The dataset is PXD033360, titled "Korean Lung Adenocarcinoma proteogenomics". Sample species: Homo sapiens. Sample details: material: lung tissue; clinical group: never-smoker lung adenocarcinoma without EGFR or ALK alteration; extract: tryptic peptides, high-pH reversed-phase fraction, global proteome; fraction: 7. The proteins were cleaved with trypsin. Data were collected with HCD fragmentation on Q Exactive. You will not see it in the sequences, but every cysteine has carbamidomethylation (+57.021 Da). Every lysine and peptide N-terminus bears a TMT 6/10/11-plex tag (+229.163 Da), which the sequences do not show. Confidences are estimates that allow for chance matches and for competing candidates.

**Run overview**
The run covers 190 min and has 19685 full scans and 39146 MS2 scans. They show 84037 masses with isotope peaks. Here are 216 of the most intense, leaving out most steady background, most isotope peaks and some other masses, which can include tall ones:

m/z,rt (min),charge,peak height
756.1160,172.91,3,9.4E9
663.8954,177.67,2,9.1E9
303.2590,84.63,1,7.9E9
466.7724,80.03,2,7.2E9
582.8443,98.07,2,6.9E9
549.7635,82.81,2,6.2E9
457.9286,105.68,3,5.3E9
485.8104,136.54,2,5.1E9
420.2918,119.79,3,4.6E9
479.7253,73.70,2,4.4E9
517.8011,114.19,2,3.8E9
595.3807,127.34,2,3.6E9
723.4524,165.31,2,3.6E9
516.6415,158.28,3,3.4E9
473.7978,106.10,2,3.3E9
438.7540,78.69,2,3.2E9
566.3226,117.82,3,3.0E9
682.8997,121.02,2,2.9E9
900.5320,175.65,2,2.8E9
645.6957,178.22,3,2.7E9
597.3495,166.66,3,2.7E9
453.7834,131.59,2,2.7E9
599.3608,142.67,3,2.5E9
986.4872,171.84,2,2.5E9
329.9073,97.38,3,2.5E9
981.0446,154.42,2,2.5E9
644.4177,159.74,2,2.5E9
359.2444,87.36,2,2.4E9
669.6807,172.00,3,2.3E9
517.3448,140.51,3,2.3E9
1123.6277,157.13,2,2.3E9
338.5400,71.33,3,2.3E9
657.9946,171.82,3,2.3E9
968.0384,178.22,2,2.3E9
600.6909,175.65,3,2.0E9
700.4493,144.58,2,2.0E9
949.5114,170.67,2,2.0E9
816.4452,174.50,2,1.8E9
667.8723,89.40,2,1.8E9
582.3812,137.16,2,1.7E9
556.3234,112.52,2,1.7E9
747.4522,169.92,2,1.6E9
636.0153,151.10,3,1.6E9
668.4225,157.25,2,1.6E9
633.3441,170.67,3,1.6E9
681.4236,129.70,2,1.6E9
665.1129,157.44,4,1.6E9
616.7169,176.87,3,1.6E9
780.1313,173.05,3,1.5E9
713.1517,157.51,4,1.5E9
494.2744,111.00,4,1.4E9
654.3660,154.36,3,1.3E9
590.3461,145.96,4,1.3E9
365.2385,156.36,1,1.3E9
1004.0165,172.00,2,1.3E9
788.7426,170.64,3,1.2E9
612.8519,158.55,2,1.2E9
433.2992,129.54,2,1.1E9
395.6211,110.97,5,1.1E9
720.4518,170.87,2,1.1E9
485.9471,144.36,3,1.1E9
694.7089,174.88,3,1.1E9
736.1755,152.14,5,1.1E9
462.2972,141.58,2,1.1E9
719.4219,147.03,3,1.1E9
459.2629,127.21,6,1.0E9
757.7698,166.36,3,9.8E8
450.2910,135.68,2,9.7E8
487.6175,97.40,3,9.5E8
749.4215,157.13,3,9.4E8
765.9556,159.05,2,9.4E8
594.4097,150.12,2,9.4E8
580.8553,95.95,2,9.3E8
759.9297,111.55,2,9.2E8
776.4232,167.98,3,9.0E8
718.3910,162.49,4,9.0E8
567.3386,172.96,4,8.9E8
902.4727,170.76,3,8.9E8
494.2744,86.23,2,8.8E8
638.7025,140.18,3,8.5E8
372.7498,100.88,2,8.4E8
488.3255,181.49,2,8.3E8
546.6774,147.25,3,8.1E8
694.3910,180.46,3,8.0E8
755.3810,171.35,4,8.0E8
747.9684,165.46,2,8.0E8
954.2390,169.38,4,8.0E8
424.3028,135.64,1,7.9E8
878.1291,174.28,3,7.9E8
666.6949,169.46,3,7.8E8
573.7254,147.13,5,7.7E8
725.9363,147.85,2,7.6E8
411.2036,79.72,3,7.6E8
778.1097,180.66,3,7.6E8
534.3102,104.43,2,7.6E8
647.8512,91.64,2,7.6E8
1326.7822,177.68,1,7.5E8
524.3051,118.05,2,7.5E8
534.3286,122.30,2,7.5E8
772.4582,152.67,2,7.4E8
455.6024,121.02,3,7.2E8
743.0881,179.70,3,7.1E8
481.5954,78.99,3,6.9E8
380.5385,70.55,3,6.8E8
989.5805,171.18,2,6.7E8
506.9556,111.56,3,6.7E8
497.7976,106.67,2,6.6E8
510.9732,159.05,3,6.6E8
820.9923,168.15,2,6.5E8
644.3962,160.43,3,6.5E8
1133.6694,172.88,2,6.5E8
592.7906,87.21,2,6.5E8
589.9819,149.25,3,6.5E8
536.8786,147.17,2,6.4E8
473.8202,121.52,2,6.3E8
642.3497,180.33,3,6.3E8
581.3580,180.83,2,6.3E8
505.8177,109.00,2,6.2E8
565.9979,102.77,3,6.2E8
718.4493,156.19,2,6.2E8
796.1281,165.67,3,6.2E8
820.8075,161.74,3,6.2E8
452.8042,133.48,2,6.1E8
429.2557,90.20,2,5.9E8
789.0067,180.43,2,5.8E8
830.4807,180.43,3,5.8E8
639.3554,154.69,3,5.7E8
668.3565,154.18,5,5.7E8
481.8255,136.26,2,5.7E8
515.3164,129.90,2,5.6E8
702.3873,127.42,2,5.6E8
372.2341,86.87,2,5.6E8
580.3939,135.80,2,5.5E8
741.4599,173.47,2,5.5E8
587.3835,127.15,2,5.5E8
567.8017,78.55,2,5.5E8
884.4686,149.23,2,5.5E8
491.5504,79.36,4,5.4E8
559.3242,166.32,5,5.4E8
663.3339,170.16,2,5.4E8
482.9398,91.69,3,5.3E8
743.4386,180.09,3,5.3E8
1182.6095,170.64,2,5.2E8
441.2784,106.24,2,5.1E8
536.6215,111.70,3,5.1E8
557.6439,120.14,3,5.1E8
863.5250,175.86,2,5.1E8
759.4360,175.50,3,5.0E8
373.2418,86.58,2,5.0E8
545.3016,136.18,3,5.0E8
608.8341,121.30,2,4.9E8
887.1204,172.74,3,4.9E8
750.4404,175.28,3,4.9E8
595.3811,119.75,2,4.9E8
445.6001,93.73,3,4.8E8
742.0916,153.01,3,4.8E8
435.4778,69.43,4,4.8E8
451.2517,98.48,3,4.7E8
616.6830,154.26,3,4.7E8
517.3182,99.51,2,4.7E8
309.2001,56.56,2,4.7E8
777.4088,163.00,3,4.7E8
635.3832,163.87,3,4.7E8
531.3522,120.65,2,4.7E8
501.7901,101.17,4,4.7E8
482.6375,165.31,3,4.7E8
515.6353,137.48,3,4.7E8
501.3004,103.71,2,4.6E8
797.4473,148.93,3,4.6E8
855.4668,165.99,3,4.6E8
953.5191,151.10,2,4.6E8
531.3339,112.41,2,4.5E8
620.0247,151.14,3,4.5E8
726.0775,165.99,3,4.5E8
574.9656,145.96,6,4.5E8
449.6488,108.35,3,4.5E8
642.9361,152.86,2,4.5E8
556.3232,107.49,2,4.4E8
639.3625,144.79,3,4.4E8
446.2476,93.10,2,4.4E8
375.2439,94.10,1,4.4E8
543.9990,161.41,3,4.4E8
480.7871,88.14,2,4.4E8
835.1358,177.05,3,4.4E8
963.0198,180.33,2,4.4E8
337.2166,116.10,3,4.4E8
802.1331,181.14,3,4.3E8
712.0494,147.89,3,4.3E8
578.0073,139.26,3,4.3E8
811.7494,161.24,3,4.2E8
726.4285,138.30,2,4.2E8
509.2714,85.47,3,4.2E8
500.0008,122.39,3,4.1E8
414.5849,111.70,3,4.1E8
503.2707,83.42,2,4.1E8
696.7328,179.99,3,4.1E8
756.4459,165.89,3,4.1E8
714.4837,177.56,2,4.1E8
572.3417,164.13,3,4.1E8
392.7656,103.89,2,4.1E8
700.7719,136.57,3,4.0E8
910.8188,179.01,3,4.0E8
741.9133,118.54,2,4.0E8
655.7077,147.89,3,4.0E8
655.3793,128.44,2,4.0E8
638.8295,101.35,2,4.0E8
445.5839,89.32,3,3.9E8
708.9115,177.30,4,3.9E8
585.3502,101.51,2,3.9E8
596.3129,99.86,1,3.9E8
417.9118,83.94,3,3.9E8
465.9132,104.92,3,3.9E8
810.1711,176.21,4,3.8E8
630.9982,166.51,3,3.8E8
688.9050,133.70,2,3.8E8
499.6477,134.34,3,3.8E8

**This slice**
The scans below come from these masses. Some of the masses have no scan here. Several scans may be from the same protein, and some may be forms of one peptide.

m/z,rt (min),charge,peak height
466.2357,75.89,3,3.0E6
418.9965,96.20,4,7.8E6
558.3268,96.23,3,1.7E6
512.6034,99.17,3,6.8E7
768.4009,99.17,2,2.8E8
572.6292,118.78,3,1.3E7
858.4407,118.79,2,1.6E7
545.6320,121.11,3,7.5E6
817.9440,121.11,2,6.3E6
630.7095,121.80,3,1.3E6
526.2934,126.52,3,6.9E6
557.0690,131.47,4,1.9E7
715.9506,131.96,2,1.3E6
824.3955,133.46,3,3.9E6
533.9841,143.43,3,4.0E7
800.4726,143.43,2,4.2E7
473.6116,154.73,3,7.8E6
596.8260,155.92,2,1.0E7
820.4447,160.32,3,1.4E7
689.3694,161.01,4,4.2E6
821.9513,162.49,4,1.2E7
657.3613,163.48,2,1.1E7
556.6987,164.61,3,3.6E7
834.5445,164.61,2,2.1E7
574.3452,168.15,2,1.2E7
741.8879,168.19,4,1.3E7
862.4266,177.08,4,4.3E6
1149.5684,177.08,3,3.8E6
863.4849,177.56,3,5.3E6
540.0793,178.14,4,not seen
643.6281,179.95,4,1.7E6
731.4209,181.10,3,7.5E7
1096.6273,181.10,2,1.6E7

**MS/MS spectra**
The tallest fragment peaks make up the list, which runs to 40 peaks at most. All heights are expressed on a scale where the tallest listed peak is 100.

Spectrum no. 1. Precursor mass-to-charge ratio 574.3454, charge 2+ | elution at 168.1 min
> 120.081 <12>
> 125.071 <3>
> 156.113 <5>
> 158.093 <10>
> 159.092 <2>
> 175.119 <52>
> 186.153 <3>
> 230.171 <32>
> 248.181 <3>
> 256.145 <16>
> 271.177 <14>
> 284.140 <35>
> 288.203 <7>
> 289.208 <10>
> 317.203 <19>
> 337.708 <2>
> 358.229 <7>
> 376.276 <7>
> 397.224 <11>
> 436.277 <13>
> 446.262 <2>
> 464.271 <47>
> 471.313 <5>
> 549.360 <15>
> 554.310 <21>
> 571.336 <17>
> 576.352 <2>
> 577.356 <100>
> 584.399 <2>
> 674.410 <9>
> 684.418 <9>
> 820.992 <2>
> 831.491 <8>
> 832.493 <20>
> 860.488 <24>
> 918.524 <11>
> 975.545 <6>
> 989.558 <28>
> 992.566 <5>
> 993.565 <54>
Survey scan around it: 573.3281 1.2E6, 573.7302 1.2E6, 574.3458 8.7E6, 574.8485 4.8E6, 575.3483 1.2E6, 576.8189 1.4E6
Ranked matches:
#1 SFLPWIR (very high)
From: Cathepsin G (CTSG, P08311)
Fragment matches:
b_3	577.356
y_1	175.119
b_2	464.271
int. PW	284.140
whole tag	230.171
b_5	860.488
y_4-NH3	554.310
a_5	832.493
b_1	317.203
y_4	571.336
int. PW-CO	256.145
a_3	549.360
y_2-NH3	271.177
a_2	436.277
imm(F)	120.081
int. LPW	397.224
y_1-NH3	158.093
a_1	289.208
y_5	684.418
b_4	674.410
y_6	831.491
y_2	288.203
b_2-H2O	446.262
imm(W)	159.092

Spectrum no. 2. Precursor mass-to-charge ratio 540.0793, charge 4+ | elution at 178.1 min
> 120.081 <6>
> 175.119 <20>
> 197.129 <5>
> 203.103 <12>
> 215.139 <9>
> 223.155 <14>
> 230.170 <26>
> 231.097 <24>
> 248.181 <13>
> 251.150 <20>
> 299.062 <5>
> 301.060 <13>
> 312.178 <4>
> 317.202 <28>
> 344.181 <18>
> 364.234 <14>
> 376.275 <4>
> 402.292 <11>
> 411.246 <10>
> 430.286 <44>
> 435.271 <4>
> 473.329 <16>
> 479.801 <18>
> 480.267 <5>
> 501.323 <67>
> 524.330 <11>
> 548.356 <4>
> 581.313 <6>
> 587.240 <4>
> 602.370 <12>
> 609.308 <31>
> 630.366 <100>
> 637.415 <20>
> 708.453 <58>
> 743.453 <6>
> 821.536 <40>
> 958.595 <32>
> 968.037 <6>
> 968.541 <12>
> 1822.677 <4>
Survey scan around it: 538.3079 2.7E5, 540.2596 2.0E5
Ranked matches:
#1 SLAEITELIHIALLVHR (very high)
From: All trans-polyprenyl-diphosphate synthase PDSS2 (PDSS2, Q86YH6)
Fragment matches:
b_4	630.366
b_3	501.323
y_6	708.453
b_2	430.286
y_7	821.536
y_8	958.595
b_1	317.202
whole tag	230.170
int. TE	231.097
y_1	175.119
int. IH	251.150
y_5	637.415
int. EIT	344.181
y_8^2+	479.801
a_3	473.329
int. LIH	364.234
int. IH-CO	223.155
int. TE-CO	203.103
a_4	602.370
a_2	402.292
y_4	524.330
y_3	411.246
int. IT	215.139
b_5	743.453
int. IT-H2O	197.129
int. IHIA	435.271
y_2	312.178

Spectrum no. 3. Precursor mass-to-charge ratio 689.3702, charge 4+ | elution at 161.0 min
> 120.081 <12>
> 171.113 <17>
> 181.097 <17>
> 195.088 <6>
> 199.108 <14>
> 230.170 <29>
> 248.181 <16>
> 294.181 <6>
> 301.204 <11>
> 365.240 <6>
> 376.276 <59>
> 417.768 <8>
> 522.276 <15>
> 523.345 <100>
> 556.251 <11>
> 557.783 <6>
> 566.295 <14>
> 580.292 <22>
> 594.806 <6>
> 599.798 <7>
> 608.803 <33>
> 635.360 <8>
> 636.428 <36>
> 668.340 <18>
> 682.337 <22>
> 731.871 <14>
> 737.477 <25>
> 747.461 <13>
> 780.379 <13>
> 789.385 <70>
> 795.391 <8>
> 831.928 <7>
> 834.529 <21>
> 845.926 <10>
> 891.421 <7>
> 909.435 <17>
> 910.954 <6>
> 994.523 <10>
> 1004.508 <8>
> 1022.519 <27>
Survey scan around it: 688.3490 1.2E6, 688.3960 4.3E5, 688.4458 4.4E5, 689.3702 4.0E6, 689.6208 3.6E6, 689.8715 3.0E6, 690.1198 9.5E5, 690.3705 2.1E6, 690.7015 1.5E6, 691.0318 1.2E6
Ranked matches:
#1 EYLCNLHGFVDIETPTLFK (very high)
From: Aspartate--tRNA ligase, mitochondrial (DARS2, Q6PI48)
Fragment matches:
y_2	523.345
b_11^2+	789.385
y_1	376.276
y_3	636.428
b_8^2+	608.803
whole tag	230.170
b_6	1022.519
y_4	737.477
b_9^2+	682.337
b_7^2+	580.292
y_5	834.529
b_5	909.435
int. TP-H2O	181.097
int. TP-CO	171.113
b_2	522.276
int. TP	199.108
b_10^2+	731.871
b_11-H2O^2+	780.379
imm(F)	120.081
a_6	994.523
b_12^2+	845.926
b_6-H2O	1004.508
y_5^2+	417.768
b_4	795.391
b_3	635.360
b_5-H2O	891.421
b_8-H2O^2+	599.798
int. HG	195.088

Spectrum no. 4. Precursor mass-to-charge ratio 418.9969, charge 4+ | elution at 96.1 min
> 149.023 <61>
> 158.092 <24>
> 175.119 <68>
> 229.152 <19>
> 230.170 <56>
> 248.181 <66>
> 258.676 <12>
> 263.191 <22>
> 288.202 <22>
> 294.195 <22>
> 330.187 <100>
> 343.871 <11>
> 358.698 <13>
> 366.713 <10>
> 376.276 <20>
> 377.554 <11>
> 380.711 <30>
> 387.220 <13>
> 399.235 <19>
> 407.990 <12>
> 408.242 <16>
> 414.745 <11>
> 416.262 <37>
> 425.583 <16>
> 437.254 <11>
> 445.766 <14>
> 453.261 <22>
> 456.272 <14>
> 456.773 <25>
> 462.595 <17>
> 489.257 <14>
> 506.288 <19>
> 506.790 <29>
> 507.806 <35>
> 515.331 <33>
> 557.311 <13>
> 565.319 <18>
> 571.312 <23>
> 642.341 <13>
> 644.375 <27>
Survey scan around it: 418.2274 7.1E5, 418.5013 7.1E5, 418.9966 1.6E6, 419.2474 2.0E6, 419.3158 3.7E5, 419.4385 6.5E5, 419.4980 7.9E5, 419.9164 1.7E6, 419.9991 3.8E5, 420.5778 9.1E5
Ranked matches:
#1 RGTDTLREVQLR (very high)
From: Cathepsin G (CTSG, P08311)
Fragment matches:
b_4^2+	330.187
y_1	175.119
whole tag	230.170
y_3	416.262
y_8^2+	507.806
y_4	515.331
b_5^2+	380.711
b_7-NH3^2+	506.790
y_5	644.375
y_1-NH3	158.092
b_8-NH3^2+	571.312
y_2	288.202
y_3-NH3	399.235
y_9^2+	565.319
b_10^3+	462.595
b_4-NH3	642.341
b_7^3+	343.871
b_6^2+	437.254

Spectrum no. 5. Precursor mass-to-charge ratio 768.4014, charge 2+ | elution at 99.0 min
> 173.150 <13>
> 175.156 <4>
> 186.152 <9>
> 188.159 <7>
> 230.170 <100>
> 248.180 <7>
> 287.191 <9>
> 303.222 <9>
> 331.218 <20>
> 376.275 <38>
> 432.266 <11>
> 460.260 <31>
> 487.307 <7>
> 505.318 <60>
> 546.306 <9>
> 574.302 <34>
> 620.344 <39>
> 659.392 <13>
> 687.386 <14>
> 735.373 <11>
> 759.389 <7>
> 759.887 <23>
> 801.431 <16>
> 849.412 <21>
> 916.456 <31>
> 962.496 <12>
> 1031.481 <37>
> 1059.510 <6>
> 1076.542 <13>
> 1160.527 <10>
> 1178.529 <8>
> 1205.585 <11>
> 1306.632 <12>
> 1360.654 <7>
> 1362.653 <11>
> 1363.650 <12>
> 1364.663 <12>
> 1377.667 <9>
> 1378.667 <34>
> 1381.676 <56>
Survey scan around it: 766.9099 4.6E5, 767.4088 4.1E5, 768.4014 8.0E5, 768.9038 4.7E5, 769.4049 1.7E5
Ranked matches:
#1 TENLNDDEK (very high)
From: Plastin-2 (LCP1, P13796)
Fragment matches:
whole tag	230.170
y_2	505.318
y_3	620.344
y_1	376.275
b_7	1031.481
b_3	574.302
b_6	916.456
b_2	460.260
parent-NH3^2+	759.887
y_5	849.412
b_1	331.218
b_5	801.431
b_4	687.386
y_7	1076.542
a_4	659.392
y_6	962.496
a_2	432.266
y_4	735.373
y_8	1205.585
b_8	1160.527
a_3	546.306
a_1	303.222
y_2-H2O	487.307
parent-H2O^2+	759.389
y_7-NH3	1059.510

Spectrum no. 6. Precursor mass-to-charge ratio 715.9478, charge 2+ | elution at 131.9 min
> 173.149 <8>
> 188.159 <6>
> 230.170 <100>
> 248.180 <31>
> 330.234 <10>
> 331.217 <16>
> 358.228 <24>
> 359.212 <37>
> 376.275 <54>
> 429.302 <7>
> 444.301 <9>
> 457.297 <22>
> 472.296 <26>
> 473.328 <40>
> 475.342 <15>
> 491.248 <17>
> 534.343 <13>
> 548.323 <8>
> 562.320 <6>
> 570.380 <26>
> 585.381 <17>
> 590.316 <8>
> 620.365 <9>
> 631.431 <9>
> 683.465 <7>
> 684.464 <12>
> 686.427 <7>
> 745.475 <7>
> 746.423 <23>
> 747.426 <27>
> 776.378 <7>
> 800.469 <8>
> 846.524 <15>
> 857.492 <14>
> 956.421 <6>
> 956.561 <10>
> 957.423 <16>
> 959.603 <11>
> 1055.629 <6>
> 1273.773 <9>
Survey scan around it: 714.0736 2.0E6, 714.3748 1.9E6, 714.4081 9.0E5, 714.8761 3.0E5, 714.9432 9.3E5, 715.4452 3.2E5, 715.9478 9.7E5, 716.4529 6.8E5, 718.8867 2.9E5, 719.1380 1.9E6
Ranked matches:
#1 EIITNGVVK (high)
From: KH homology domain-containing protein 4 (KHDC4, Q7Z7F0)
Fragment matches:
whole tag	230.170
y_1	376.275
b_1	359.212
b_2	472.296
b_3	585.381
a_1	331.217
y_2	475.342
y_6	846.524
b_6	857.492
y_7	959.603
b_7	956.561
a_2	444.301
y_4	631.431
b_5	800.469
b_4	686.427
y_5	745.475
b_8	1055.629

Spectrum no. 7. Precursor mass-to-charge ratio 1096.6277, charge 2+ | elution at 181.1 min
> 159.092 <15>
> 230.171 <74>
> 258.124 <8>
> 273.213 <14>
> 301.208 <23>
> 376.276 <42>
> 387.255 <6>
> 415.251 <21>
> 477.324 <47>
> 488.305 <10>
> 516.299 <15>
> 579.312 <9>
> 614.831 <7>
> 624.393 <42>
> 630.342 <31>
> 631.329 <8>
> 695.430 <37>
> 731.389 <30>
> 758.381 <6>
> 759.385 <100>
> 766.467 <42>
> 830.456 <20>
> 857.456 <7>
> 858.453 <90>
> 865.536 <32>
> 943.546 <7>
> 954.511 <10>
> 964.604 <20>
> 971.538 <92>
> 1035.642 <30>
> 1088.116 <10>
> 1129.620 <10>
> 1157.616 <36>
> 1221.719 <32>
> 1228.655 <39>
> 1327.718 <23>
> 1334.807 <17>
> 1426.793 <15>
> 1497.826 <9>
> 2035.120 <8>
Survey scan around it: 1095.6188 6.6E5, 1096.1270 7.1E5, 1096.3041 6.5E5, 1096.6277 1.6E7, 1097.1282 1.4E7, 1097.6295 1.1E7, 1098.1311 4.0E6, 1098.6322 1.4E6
Ranked matches:
#1 ANTNEVLWAVVAAFTK (very high)
From: Golgi phosphoprotein 3 (GOLPH3, Q9H4A6)
Fragment matches:
b_5	759.385
b_7	971.538
b_6	858.453
whole tag	230.171
y_2	477.324
y_5	766.467
y_1	376.276
y_3	624.393
b_9	1228.655
y_4	695.430
b_8	1157.616
y_9	1221.719
y_6	865.536
b_4	630.342
a_5	731.389
y_8	1035.642
b_10	1327.718
b_1	301.208
b_2	415.251
a_6	830.456
y_7	964.604
y_10	1334.807
imm(W)	159.092
b_11	1426.793
b_3	516.299
a_1	273.213
parent-NH3^2+	1088.116
a_3	488.305
a_8	1129.620
b_7-NH3	954.511
b_12	1497.826
int. WA	258.124
a_7	943.546
a_2	387.255

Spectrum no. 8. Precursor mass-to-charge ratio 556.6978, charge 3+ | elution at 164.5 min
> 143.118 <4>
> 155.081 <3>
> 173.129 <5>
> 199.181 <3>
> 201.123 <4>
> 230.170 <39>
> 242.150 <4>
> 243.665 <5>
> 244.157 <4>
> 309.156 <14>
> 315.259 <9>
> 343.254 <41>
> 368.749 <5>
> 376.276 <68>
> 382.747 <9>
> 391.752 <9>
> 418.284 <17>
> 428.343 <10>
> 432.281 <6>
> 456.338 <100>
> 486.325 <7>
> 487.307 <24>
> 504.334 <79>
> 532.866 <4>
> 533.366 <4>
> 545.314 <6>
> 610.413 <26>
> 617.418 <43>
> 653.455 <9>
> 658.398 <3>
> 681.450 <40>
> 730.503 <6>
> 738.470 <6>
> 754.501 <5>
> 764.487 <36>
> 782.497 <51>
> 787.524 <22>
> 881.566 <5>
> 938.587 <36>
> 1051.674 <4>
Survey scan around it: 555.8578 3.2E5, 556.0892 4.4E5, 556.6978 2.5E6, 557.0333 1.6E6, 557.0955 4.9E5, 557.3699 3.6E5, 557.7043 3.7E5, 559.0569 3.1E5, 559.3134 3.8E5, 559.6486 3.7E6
Ranked matches:
#1 LIPGATVGLLQK (very high)
From: Integrin beta-6 (ITGB6, P18564)
Fragment matches:
b_2	456.338
y_2	504.334
y_1	376.276
b_6	782.497
y_3	617.418
b_1	343.254
b_5	681.450
whole tag	230.170
b_6-H2O	764.487
b_8	938.587
b_4	610.413
y_2-NH3	487.307
y_5	787.524
a_2	428.343
a_1	315.259
a_5	653.455
y_2-H2O	486.325
y_4	730.503
b_7	881.566
int. TV-CO	173.129
a_6	754.501
y_2-NH3^2+	244.157
int. TV	201.123
b_9	1051.674
int. LQ	242.150
int. PG	155.081

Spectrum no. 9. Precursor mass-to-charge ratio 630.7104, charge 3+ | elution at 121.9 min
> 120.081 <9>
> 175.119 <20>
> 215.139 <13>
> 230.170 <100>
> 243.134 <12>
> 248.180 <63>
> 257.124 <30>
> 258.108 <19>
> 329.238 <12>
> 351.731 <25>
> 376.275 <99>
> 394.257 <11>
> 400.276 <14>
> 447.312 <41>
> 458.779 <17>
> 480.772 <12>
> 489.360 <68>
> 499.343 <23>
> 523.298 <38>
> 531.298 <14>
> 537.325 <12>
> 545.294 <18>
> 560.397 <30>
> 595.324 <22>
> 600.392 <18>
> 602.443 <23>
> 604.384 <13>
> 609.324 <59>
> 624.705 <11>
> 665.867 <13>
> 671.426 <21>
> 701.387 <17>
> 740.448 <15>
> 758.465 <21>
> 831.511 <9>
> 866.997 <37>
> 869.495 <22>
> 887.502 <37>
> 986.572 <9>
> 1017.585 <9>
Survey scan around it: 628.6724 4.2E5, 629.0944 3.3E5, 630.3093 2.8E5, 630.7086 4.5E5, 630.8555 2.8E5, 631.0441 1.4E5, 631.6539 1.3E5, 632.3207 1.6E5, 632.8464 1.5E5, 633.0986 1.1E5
Ranked matches:
#1 KDEEEQILAK (very high)
From: Apoptosis facilitator Bcl-2-like protein 14 (BCL2L14, Q9BZR8)
Fragment matches:
whole tag	230.170
y_1	376.275
b_6^2+	609.324
y_2	447.312
y_3	560.397
b_2^2+	351.731
b_5^2+	545.294
b_7^2+	665.867
b_4^2+	480.772
parent-H2O^3+	624.705

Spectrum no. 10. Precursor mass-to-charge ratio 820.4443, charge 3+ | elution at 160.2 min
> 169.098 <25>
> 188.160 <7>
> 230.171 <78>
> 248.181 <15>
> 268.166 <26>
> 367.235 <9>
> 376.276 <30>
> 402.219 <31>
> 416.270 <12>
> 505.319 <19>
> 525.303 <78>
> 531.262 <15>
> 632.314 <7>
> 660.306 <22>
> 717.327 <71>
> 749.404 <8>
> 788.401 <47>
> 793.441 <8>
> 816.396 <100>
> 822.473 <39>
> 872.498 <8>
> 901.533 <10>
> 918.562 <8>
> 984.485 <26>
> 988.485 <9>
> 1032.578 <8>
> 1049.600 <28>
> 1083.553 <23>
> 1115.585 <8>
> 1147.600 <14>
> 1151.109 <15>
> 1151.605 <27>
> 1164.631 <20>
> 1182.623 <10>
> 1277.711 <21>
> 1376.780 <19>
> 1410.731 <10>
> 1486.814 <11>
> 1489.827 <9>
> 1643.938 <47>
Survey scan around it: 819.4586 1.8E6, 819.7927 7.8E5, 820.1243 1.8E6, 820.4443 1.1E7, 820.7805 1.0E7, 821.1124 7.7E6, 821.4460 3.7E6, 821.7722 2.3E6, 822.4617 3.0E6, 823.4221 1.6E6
Ranked matches:
#1 GDEEGVPAVVIDMSGLREK (very high)
From: Plastin-2 (LCP1, P13796)
Fragment matches:
b_6	816.396
whole tag	230.171
y_7^2+	525.303
b_5	717.327
y_13	1643.938
a_6	788.401
y_13^2+	822.473
b_2	402.219
y_1	376.276
y_7	1049.600
int. VPA	268.166
b_8	984.485
int. PA	169.098
b_9	1083.553
b_4	660.306
y_9	1277.711
y_8	1164.631
y_2	505.319
y_10	1376.780
b_3	531.262
y_8-NH3	1147.600
y_5^2+	416.270
b_10	1182.623
y_6-NH3	901.533
b_12	1410.731
int. VPAV	367.235
y_6	918.562
y_7-NH3	1032.578
a_4	632.314

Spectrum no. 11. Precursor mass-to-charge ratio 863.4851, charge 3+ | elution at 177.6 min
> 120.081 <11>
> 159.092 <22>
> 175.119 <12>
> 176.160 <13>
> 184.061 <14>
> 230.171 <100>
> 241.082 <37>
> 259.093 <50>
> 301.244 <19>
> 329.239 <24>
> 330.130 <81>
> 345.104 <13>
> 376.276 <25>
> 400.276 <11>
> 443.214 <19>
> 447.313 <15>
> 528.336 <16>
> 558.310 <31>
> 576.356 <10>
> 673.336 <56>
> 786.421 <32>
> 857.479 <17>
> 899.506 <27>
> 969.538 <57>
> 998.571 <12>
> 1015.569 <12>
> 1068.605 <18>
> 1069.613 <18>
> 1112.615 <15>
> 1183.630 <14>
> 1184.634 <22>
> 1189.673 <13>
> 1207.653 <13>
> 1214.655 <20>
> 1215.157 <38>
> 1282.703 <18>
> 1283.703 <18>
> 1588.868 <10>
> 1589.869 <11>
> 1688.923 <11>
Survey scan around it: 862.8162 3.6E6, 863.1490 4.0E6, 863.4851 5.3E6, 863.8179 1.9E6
Ranked matches:
#1 VNDDIIVNWVNETLREAK with an M+2 precursor (very high)
From: Plastin-2 (LCP1, P13796)
Fragment matches:
whole tag	230.171
b_4	673.336
b_5	786.421
b_3	558.310
b_6	899.506
y_1	376.276
b_1	329.239
imm(W)	159.092
a_1	301.244
b_8	1112.615
y_2	447.313
y_8	1189.673
int. NDD	345.104
b_7	998.571
y_11 iso1	1589.869
y_11	1588.868
y_3	576.356

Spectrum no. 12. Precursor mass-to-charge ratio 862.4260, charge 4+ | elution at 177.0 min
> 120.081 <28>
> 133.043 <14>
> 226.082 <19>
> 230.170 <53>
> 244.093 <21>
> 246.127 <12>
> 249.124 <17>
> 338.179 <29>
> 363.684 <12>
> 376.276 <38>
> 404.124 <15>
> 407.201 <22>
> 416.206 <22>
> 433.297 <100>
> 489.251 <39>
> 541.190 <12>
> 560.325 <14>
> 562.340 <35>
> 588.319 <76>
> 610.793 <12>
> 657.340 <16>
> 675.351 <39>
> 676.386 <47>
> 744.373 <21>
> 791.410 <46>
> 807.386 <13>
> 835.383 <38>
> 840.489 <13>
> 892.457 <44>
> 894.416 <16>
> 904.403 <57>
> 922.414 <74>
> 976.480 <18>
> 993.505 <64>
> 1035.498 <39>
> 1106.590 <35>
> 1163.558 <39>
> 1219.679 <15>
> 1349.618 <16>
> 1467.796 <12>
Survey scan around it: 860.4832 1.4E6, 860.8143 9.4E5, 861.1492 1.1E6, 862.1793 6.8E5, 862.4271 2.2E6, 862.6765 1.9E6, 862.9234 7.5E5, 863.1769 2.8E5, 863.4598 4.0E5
Ranked matches:
#1 DGSVSCSLQGENECLITFLITTDNEGK with an M+1 precursor (high)
#2 DGSVSCSLQGEN[+0.9840]ECLITFLITTDNEGK (very low)
From: Integrin beta-6 (ITGB6, P18564)
Fragment matches (top candidate):
y_2	433.297
b_4	588.319
b_7	922.414
y_7	993.505
b_7-H2O	904.403
whole tag	230.170
y_4	676.386
y_5	791.410
y_6	892.457
b_9	1163.558
b_8	1035.498
b_5	675.351
b_3	489.251
b_6	835.383
y_1	376.276
y_3	562.340
y_8	1106.590
imm(F)	120.081
int. EN	244.093
int. EN-H2O	226.082
y_7-NH3	976.480
int. TF	249.124
b_5-H2O	657.340
b_11	1349.618
a_7	894.416
y_9	1219.679
int. NEC	404.124
a_4	560.325
imm(C(cam))	133.043
a_6	807.386
y_11	1467.796

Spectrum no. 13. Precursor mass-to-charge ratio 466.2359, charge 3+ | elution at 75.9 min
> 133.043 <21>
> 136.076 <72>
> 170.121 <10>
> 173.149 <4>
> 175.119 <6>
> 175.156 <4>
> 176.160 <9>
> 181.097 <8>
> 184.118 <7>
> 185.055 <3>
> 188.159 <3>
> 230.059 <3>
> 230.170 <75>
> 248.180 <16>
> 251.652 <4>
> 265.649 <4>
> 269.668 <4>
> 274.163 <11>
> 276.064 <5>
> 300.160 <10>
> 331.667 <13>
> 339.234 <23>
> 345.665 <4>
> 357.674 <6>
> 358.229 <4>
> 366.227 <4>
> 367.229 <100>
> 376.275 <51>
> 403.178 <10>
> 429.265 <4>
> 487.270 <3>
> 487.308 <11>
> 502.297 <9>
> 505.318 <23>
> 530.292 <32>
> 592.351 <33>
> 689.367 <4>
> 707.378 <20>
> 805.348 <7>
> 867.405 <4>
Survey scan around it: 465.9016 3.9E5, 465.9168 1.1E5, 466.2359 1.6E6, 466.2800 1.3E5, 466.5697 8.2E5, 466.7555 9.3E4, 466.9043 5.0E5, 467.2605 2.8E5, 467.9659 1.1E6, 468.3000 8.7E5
Ranked matches:
#1 HYCDSEK (very high)
From: Testin (TES, Q9UGI8)
Fragment matches:
b_1	367.229
whole tag	230.170
imm(Y)	136.076
y_1	376.275
y_3	592.351
b_2	530.292
a_1	339.234
y_2	505.318
imm(C(cam))	133.043
y_4	707.378
y_2-H2O	487.308
b_4^2+	403.178
a_2	502.297
b_4	805.348
b_1^2+	184.118
int. CD	276.064
b_2^2+	265.649
y_4-H2O	689.367
y_5	867.405
b_3^2+	345.665

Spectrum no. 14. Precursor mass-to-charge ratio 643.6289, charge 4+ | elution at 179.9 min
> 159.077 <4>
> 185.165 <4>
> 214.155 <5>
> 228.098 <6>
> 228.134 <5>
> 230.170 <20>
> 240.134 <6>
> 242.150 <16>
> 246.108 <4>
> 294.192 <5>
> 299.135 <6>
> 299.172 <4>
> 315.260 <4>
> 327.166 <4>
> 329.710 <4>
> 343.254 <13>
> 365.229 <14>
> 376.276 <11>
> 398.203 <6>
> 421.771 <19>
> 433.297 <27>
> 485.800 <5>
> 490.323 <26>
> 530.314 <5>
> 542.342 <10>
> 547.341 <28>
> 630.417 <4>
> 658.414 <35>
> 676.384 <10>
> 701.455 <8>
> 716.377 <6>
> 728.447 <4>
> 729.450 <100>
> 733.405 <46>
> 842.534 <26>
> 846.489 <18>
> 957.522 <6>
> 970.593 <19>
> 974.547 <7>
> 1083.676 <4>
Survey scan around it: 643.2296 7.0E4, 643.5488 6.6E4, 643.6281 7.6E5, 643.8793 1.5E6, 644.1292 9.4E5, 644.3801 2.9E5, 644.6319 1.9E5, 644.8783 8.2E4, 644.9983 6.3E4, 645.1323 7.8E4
Ranked matches:
#1 IFPAALQLVASGTVQLGENGK (very high)
From: Trifunctional purine biosynthetic protein adenosine-3 (GART, P22102)
Fragment matches:
b_5	729.450
y_5	733.405
b_4	658.414
y_3	547.341
y_2	433.297
b_6	842.534
b_2	490.323
whole tag	230.170
b_7	970.593
y_6	846.489
int. LQ	242.150
b_1	343.254
y_1	376.276
y_4	676.384
a_5	701.455
y_7	974.547
y_7-NH3	957.522
y_5-NH3	716.377
int. SGT-H2O	228.098
int. PAA	240.134
int. VQ	228.134
y_3-NH3	530.314
int. LQ-CO	214.155
a_1	315.260
int. QLG	299.172
a_4	630.417
int. AS	159.077
b_8	1083.676
int. SGT	246.108

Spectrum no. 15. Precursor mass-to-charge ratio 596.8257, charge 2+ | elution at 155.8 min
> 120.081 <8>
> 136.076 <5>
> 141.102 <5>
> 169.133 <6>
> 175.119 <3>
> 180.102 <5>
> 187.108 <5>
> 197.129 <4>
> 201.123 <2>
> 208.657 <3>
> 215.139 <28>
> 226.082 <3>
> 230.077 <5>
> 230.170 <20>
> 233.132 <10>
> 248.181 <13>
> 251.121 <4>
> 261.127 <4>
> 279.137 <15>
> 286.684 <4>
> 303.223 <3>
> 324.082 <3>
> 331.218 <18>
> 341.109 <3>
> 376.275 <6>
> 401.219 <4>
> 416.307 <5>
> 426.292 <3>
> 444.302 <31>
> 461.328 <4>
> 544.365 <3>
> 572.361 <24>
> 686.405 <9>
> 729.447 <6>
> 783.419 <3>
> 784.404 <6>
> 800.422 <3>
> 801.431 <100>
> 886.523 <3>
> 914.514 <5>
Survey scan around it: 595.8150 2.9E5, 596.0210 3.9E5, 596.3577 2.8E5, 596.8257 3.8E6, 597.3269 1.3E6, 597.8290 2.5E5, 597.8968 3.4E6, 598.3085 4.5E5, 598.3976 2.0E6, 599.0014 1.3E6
Ranked matches:
#1 TIQNDIM[+15.9949]L (very high)
From: Cathepsin G (CTSG, P08311)
Fragment matches:
b_5	801.431
b_2	444.302
y_2-CH4SO	215.139
b_3	572.361
whole tag	230.170
b_1	331.218
y_2	279.137
b_4	686.405
b_5-NH3	784.404
int. ND	230.077
a_2	416.307
b_6	914.514
y_2-H2O	261.127
b_2-H2O	426.292
b_5-H2O	783.419
a_6	886.523
a_3	544.365
a_1	303.223

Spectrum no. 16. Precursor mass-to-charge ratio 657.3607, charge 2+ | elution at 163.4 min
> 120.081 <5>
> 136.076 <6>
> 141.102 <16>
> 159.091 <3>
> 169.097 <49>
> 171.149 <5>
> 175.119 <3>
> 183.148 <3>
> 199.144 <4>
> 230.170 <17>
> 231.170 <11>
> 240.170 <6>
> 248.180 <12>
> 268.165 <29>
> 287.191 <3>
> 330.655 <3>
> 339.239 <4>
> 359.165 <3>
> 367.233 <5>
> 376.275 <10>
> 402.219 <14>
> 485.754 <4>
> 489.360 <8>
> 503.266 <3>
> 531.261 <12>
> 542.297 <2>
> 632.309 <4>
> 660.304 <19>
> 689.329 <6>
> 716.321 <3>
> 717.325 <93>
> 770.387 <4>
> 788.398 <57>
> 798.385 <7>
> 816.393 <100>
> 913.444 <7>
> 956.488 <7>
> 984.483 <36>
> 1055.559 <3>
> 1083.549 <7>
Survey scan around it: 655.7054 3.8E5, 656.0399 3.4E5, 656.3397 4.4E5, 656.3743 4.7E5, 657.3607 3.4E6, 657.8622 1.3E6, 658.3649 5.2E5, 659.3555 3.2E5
Compared with scan 10, this peptide measures about 1145.60 Da lighter. The peaks in common include that scan's b_2, b_3, b_4, b_5, b_6, b_8 and b_9. Shifted by that mass: that scan's y_10 to 231.170 (y_2 here).
Ranked matches:
#1 GDEEGVPAVVI (very high)
From: Plastin-2 (LCP1, P13796)
Fragment matches:
b_6	816.393
b_5	717.325
a_6	788.398
int. PA	169.097
b_8	984.483
int. VPA	268.165
b_4	660.304
whole tag	230.170
int. PA-CO	141.102
b_2	402.219
b_3	531.261
y_2	231.170
b_6-H2O	798.385
a_8	956.488
b_7	913.444
b_9	1083.549
a_5	689.329
int. VV-CO	171.149
int. VPAV	367.233
int. VV	199.144
a_4	632.309
a_9	1055.559
a_3	503.266
b_1	287.191

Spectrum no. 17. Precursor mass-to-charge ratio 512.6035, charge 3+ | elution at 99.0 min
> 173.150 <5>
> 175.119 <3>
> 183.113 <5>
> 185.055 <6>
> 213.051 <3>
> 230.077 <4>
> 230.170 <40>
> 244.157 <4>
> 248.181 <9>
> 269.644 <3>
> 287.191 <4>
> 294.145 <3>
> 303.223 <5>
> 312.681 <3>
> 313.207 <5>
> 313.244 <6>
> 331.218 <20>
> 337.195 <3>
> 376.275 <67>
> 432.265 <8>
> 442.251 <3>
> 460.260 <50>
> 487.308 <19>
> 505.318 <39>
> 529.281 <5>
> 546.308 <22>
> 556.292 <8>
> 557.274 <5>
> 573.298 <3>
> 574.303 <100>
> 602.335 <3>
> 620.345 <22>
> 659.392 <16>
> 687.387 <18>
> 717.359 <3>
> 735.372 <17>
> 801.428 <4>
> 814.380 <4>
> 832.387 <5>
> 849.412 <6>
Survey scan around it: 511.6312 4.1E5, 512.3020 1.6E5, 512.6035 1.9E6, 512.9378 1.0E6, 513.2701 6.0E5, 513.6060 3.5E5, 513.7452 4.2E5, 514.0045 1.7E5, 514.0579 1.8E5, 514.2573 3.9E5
Same neutral mass as scan 5, in a different charge state and at about the same time. Recurring here: scan 5's b_3, b_4, b_5, y_1, y_2, y_3, y_4 and y_5.
Ranked matches:
#1 TENLNDDEK (very high)
From: Plastin-2 (LCP1, P13796)
Fragment matches:
b_3	574.303
y_1	376.275
b_2	460.260
whole tag	230.170
y_2	505.318
a_3	546.308
y_3	620.345
b_1	331.218
y_2-H2O	487.308
b_4	687.387
y_4	735.372
a_4	659.392
a_2	432.265
b_3-H2O	556.292
y_5	849.412
y_5-NH3	832.387
a_1	303.223
b_3-NH3	557.274
y_2-H2O^2+	244.157
int. ND	230.077
b_5	801.428
y_4-H2O	717.359
b_2-H2O	442.251
y_3-H2O	602.335

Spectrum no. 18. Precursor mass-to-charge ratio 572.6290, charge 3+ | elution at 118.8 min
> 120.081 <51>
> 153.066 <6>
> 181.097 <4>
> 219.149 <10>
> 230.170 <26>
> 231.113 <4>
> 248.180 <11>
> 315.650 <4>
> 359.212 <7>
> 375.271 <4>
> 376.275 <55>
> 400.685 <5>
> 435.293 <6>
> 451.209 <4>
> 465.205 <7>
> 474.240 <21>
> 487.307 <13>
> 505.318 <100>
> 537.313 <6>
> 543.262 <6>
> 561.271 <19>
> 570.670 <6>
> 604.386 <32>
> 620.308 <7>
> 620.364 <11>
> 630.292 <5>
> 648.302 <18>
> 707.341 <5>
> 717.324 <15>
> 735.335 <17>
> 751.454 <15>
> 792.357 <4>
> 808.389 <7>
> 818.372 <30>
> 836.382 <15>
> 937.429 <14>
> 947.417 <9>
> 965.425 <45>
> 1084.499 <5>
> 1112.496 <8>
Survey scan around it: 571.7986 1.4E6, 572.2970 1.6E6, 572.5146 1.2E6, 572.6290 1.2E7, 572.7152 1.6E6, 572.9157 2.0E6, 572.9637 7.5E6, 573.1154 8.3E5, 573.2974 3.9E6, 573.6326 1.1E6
Ranked matches:
#1 EDSSSTEFVEK (very high)
From: Sorting nexin-2 (SNX2, O60749)
Fragment matches:
y_2	505.318
y_1	376.275
imm(F)	120.081
b_7	965.425
y_3	604.386
b_6-H2O	818.372
whole tag	230.170
b_2	474.240
b_3	561.271
b_4	648.302
b_5	735.335
y_4	751.454
b_6	836.382
b_5-H2O	717.324
a_7	937.429
y_2-H2O	487.307
b_7-H2O	947.417
b_8	1112.496
a_4	620.308
a_6	808.389
b_1	359.212
b_3-H2O	543.262
a_5	707.341
b_4-H2O	630.292
a_8	1084.499

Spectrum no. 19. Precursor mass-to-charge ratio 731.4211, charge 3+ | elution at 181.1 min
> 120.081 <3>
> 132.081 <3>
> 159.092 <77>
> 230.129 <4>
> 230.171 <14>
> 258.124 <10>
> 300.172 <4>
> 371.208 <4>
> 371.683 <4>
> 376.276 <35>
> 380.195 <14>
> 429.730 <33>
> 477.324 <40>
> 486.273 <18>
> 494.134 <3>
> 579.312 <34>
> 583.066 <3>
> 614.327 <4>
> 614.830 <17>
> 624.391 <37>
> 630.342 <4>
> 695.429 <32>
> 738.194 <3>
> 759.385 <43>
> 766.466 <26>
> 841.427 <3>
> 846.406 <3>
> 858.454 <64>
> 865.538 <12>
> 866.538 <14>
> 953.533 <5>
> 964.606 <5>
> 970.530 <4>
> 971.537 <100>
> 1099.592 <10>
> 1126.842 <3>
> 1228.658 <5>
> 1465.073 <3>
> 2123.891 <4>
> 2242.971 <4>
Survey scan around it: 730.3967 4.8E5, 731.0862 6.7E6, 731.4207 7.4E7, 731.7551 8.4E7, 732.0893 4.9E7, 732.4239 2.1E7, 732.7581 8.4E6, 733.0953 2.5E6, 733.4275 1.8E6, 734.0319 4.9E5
The same neutral mass as scan 7, in a different charge state and at about the same time. The peaks in common include that scan's b_9, y_1, y_2, y_3, y_4, y_5, y_6 and y_7.
Ranked matches:
#1 ANTNEVLWAVVAAFTK (very high)
From: Golgi phosphoprotein 3 (GOLPH3, Q9H4A6)
Fragment matches:
b_7	971.537
imm(W)	159.092
b_6	858.454
b_5	759.385
y_2	477.324
y_3	624.391
y_1	376.276
y_4	695.429
y_5	766.466
whole tag	230.171
y_6	865.538
int. WA	258.124
y_7	964.606
b_7-H2O	953.533
b_9	1228.658
b_4	630.342
int. LW	300.172
int. WA-CO	230.129
int. LWA	371.208
imm(F)	120.081
b_6-NH3	841.427

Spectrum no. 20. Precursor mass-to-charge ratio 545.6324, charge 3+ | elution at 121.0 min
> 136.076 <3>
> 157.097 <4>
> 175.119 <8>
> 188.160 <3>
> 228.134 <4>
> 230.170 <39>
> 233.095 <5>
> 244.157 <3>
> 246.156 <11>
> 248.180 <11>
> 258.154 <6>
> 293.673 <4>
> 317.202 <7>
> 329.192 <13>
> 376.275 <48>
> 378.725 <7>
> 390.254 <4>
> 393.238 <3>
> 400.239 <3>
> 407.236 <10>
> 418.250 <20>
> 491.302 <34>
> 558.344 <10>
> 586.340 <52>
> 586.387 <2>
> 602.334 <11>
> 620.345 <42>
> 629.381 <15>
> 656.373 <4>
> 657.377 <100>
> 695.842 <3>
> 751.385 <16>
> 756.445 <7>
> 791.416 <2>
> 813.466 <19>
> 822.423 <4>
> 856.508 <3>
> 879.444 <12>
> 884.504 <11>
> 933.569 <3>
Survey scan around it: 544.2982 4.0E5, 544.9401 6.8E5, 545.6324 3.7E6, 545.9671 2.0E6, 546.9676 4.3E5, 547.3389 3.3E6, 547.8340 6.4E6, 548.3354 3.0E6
Ranked matches:
#1 STPAAVGAMEDK (very high)
From: Testin (TES, Q9UGI8)
Fragment matches:
b_5	657.377
b_4	586.340
y_1	376.275
y_3	620.345
whole tag	230.170
y_2	491.302
b_2	418.250
b_7	813.466
y_4	751.385
a_5	629.381
y_6	879.444
y_3-H2O	602.334
b_8	884.504
y_2^2+	246.156
a_4	558.344
b_1	317.202
b_6	756.445
int. AVG	228.134
y_5	822.423
int. VG	157.097
a_2	390.254
a_8	856.508
b_2-H2O	400.239

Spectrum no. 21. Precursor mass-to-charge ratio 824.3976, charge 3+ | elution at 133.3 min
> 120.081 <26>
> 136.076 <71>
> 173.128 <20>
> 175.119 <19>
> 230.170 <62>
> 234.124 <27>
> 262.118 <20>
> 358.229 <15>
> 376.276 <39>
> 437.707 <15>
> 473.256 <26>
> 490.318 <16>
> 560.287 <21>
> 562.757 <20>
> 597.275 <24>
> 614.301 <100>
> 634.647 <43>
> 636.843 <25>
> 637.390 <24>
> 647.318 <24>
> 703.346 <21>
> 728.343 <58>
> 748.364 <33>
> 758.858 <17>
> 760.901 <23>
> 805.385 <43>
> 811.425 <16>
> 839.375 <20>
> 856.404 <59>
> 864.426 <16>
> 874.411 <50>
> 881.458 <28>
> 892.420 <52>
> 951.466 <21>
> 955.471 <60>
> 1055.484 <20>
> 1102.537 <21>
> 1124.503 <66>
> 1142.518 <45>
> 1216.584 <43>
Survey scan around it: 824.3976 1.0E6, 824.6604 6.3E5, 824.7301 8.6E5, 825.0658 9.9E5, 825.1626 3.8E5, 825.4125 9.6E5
Ranked matches:
#1 QDSSTGSYSINFVQNPNNNR (very high)
From: Tetratricopeptide repeat protein 1 (TTC1, Q99614)
Fragment matches:
y_5	614.301
imm(Y)	136.076
b_9-H2O	1124.503
whole tag	230.170
y_8	955.471
y_7	856.404
y_6	728.343
b_7	892.420
b_7-H2O	874.411
b_9	1142.518
b_6	805.385
y_10	1216.584
b_5	748.364
int. NF-CO	234.124
imm(F)	120.081
b_2	473.256
y_5-NH3	597.275
b_4	647.318
b_3	560.287
y_9	1102.537
int. NF	262.118
y_7-NH3	839.375
b_8	1055.484
y_1	175.119
a_7	864.426
b_1	358.229

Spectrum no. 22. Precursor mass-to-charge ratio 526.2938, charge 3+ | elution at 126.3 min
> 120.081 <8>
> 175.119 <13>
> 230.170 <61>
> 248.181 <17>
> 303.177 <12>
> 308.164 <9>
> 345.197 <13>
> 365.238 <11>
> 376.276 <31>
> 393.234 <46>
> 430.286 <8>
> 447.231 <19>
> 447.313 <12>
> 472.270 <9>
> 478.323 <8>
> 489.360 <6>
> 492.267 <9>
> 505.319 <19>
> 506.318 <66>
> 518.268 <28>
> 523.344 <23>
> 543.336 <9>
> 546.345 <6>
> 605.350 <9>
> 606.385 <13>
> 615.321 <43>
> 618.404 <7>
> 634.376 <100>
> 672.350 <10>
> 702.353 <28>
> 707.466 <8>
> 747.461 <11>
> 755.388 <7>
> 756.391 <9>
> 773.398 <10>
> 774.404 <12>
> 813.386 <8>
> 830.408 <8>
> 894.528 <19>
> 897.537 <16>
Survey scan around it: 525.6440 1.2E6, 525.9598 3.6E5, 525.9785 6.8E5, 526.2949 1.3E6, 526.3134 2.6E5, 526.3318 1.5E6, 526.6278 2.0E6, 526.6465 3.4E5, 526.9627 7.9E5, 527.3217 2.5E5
Ranked matches:
#1 YLQIQSPAGQSR (very high)
From: Cathepsin G (CTSG, P08311)
Fragment matches:
b_3	634.376
b_2	506.318
whole tag	230.170
b_1	393.234
y_6	615.321
y_5	518.268
y_7	702.353
y_4	447.231
y_1	175.119
a_3	606.385
b_4	747.461
a_1	365.238
y_6^2+	308.164
y_8	830.408
a_2	478.323
y_8-NH3	813.386

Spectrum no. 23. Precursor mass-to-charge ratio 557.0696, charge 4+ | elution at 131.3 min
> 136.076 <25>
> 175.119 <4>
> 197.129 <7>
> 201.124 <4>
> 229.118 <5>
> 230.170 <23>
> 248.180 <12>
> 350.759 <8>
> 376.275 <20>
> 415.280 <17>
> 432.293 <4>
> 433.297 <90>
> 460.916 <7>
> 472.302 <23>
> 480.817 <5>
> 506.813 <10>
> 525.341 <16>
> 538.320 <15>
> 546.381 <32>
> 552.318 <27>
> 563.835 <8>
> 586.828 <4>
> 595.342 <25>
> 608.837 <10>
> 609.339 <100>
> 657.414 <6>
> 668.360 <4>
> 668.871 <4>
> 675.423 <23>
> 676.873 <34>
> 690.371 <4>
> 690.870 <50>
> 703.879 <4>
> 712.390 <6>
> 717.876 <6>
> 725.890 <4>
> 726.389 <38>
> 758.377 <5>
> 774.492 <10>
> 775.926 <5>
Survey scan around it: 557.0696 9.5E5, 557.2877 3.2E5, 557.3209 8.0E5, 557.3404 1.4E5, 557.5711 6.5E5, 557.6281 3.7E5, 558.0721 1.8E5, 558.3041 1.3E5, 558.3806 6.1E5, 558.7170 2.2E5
Ranked matches:
#1 KLENCNYAVELGK (moderate)
#2 KIENCNYAVELGK (very low)
From: Plastin-2 (LCP1, P13796) (or a close relative)
Fragment matches (top candidate):
b_6^2+	609.339
y_2	433.297
b_7^2+	690.870
b_8^2+	726.389
y_3	546.381
b_5^2+	552.318
imm(Y)	136.076
y_4	675.423
whole tag	230.170
b_4^2+	472.302
y_1	376.275
b_3^2+	415.280
y_5	774.492
b_2^2+	350.759
y_4-H2O	657.414
b_8-NH3^2+	717.876
b_9^2+	775.926
int. VE	229.118
int. VE-CO	201.124

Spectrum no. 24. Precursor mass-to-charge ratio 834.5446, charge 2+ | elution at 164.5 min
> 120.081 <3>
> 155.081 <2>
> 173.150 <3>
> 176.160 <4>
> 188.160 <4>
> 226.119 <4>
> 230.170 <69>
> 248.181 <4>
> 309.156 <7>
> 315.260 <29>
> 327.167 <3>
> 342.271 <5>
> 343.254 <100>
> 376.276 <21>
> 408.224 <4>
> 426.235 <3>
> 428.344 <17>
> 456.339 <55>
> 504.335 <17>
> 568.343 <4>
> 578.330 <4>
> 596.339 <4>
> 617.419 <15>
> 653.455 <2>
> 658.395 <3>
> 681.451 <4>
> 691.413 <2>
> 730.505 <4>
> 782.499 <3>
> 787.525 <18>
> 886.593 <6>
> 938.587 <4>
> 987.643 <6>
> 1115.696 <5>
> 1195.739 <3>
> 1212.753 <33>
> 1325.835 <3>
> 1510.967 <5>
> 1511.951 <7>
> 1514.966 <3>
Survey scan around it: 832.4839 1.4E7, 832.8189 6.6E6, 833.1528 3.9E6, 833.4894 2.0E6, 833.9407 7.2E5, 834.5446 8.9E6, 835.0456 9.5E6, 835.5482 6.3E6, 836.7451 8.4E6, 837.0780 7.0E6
Same neutral mass as scan 8, in a different charge state and at about the same time. Recurring here: that scan's b_5, b_6, b_8, y_1, y_2, y_3, y_4 and y_5.
Ranked matches:
#1 LIPGATVGLLQK (very high)
From: Integrin beta-6 (ITGB6, P18564)
Fragment matches:
b_1	343.254
whole tag	230.170
b_2	456.339
y_10	1212.753
a_1	315.260
y_1	376.276
y_5	787.525
a_2	428.344
y_2	504.335
y_3	617.419
y_6	886.593
y_7	987.643
y_9	1115.696
b_5	681.451
int. PGA	226.119
b_8	938.587
y_4	730.505
b_6	782.499
y_11	1325.835
int. PGAT	327.167
int. PGATV	426.235
int. PG	155.081
a_5	653.455

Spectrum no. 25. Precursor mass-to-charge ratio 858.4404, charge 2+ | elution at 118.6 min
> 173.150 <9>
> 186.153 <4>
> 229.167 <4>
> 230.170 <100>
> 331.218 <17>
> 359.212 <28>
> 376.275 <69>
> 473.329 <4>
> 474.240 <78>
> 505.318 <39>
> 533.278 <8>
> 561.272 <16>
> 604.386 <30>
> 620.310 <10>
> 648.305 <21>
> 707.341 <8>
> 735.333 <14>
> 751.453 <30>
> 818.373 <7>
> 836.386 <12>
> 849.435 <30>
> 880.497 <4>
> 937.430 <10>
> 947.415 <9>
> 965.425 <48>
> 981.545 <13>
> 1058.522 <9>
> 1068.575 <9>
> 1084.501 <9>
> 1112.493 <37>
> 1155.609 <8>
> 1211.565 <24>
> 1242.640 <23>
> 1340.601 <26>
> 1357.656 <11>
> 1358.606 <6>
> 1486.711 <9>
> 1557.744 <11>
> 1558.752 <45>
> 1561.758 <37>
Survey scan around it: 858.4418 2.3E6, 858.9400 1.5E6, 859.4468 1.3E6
Same neutral mass as scan 18, at another charge and at about the same time. Shared peaks include that scan's b_5, b_6, b_7, b_8, y_1, y_2, y_3 and y_4.
Ranked matches:
#1 EDSSSTEFVEK (very high)
From: Sorting nexin-2 (SNX2, O60749)
Fragment matches:
whole tag	230.170
b_2	474.240
y_1	376.275
b_7	965.425
y_2	505.318
b_8	1112.493
y_4	751.453
parent-H2O^2+	849.435
y_3	604.386
b_1	359.212
b_10	1340.601
b_9	1211.565
y_9	1242.640
b_4	648.305
a_1	331.218
b_3	561.272
b_5	735.333
y_6	981.545
b_6	836.386
y_10	1357.656
a_4	620.310
a_7	937.430
y_7	1068.575
a_8	1084.501
b_7-H2O	947.415
a_5	707.341
y_8	1155.609
a_3	533.278
b_6-H2O	818.373
y_5	880.497

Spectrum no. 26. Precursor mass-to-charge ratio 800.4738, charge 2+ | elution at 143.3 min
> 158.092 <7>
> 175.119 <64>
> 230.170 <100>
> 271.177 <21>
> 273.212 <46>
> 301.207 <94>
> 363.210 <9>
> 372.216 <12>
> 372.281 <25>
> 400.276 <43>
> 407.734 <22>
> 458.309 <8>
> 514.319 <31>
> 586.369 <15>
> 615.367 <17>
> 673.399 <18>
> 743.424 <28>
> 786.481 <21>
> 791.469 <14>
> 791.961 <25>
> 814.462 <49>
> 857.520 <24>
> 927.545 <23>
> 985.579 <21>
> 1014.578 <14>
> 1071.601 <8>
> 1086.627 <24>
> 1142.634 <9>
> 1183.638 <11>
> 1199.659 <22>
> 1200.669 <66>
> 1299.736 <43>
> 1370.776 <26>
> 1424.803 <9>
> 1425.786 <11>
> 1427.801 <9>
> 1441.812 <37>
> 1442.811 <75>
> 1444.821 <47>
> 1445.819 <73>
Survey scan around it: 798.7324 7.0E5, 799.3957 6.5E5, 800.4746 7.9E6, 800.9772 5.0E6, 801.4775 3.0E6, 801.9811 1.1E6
Ranked matches:
#1 AVNTQALSGAGILR (very high)
From: Sorting nexin-2 (SNX2, O60749)
Fragment matches:
whole tag	230.170
b_1	301.207
y_12	1200.669
y_1	175.119
b_6	814.462
a_1	273.212
b_2	400.276
y_13	1299.736
b_3	514.319
b_5	743.424
parent-NH3^2+	791.961
a_2	372.281
y_9	857.520
y_11	1086.627
b_7	927.545
b_11	1199.659
y_10	985.579
y_2-NH3	271.177
y_8	786.481
y_7	673.399
b_4	615.367
y_6	586.369
b_8	1014.578
parent-H2O^2+	791.469
y_12-NH3	1183.638
b_10	1142.634
b_9	1071.601
y_4	458.309
y_1-NH3	158.092

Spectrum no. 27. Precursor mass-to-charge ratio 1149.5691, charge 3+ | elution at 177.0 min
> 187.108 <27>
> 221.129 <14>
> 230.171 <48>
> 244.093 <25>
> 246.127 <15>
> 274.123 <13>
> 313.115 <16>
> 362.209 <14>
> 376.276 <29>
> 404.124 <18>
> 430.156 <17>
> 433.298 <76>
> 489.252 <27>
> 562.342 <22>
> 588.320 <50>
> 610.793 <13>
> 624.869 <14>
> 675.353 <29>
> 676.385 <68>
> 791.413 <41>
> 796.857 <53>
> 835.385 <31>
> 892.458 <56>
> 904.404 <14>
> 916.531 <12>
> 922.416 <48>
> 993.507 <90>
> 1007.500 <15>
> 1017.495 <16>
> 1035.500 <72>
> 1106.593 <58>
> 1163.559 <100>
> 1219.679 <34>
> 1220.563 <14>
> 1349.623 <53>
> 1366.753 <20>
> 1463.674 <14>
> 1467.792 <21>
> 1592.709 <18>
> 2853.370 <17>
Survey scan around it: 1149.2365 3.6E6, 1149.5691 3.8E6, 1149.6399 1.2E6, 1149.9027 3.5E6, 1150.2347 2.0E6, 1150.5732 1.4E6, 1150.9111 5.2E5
Ranked matches:
#1 DGSVSCSLQGENECLITFLITTDNEGK with an M+1 precursor (very high)
From: Integrin beta-6 (ITGB6, P18564)
Fragment matches:
b_9	1163.559
y_7	993.507
y_2	433.298
b_8	1035.500
y_4	676.385
y_8	1106.593
y_6	892.458
b_11	1349.623
b_4	588.320
b_7	922.416
whole tag	230.171
y_5	791.413
y_9	1219.679
b_6	835.385
b_5	675.353
y_1	376.276
b_3	489.252
int. SV	187.108
int. EN	244.093
y_3	562.342
y_11	1467.792
y_10	1366.753
b_13	1592.709
int. NEC	404.124
int. GENE	430.156
b_8-H2O	1017.495
int. CL-CO	246.127
a_8	1007.500
b_7-H2O	904.404
int. ITF	362.209
b_12	1463.674
int. CL	274.123

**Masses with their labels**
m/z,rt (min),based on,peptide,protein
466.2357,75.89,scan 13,HYCDSEK,TES
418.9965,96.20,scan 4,RGTDTLREVQLR,CTSG
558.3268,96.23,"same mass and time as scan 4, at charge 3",RGTDTLREVQLR,CTSG
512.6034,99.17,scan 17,TENLNDDEK,LCP1
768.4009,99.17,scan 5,TENLNDDEK,LCP1
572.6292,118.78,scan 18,EDSSSTEFVEK,SNX2
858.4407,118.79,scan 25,EDSSSTEFVEK,SNX2
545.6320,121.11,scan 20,STPAAVGAMEDK,TES
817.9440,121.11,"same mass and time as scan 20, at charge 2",STPAAVGAMEDK,TES
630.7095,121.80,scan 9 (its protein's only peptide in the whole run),KDEEEQILAK,BCL2L14 (rests on one peptide)
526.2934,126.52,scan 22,YLQIQSPAGQSR,CTSG
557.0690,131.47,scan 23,KLENCNYAVELGK (I or L uncertain),LCP1 (or a close relative)
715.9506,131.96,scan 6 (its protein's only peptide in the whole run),EIITNGVVK,KHDC4 (rests on one peptide)
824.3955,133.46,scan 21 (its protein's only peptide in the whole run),QDSSTGSYSINFVQNPNNNR,TTC1 (rests on one peptide)
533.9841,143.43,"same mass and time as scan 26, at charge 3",AVNTQALSGAGILR,SNX2
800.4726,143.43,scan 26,AVNTQALSGAGILR,SNX2
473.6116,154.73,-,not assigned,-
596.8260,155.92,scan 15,TIQNDIM[+15.9949]L,CTSG
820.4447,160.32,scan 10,GDEEGVPAVVIDMSGLREK,LCP1
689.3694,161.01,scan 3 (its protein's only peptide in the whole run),EYLCNLHGFVDIETPTLFK,DARS2 (rests on one peptide)
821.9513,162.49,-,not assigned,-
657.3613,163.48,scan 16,GDEEGVPAVVI,LCP1
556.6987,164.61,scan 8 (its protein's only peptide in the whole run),LIPGATVGLLQK,ITGB6 (rests on one peptide)
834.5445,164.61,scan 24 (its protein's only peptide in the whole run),LIPGATVGLLQK,ITGB6 (rests on one peptide)
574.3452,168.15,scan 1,SFLPWIR,CTSG
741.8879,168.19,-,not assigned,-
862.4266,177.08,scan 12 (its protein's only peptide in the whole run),DGSVSCSLQGENECLITFLITTDNEGK with an M+1 precursor,ITGB6 (rests on one peptide)
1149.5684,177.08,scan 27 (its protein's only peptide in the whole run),DGSVSCSLQGENECLITFLITTDNEGK with an M+1 precursor,ITGB6 (rests on one peptide)
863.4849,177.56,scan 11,VNDDIIVNWVNETLREAK with an M+2 precursor,LCP1
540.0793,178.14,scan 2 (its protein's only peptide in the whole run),SLAEITELIHIALLVHR,PDSS2 (rests on one peptide)
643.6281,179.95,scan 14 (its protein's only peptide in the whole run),IFPAALQLVASGTVQLGENGK,GART (rests on one peptide)
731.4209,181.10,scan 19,ANTNEVLWAVVAAFTK,GOLPH3
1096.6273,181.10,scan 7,ANTNEVLWAVVAAFTK,GOLPH3

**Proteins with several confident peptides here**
- Scans 1, 4, 15 and 22: 4 peptides of Cathepsin G (CTSG, P08311). These scans cover residues 37-48, 104-111, 154-165 and 233-239 of its 255 residues.
- Scans 5, 10, 11, 16, 17 and 23: 5 peptides of Plastin-2 (LCP1, P13796). These scans cover residues 310-328, 456-468, 516-533 and 571-579 of its 627 residues. 1 of the peptides could also come from a close relative.
- Scans 8, 12, 24 and 27: 2 peptides of Integrin beta-6 (ITGB6, P18564). These scans cover residues 344-355 and 665-691 of its 788 residues.
- Scans 13 and 20: 2 peptides of Testin (TES, Q9UGI8). These scans cover residues 214-225 and 292-298 of its 421 residues.
- Scans 18, 25 and 26: 2 peptides of Sorting nexin-2 (SNX2, O60749). These scans cover residues 224-234 and 270-283 of its 519 residues.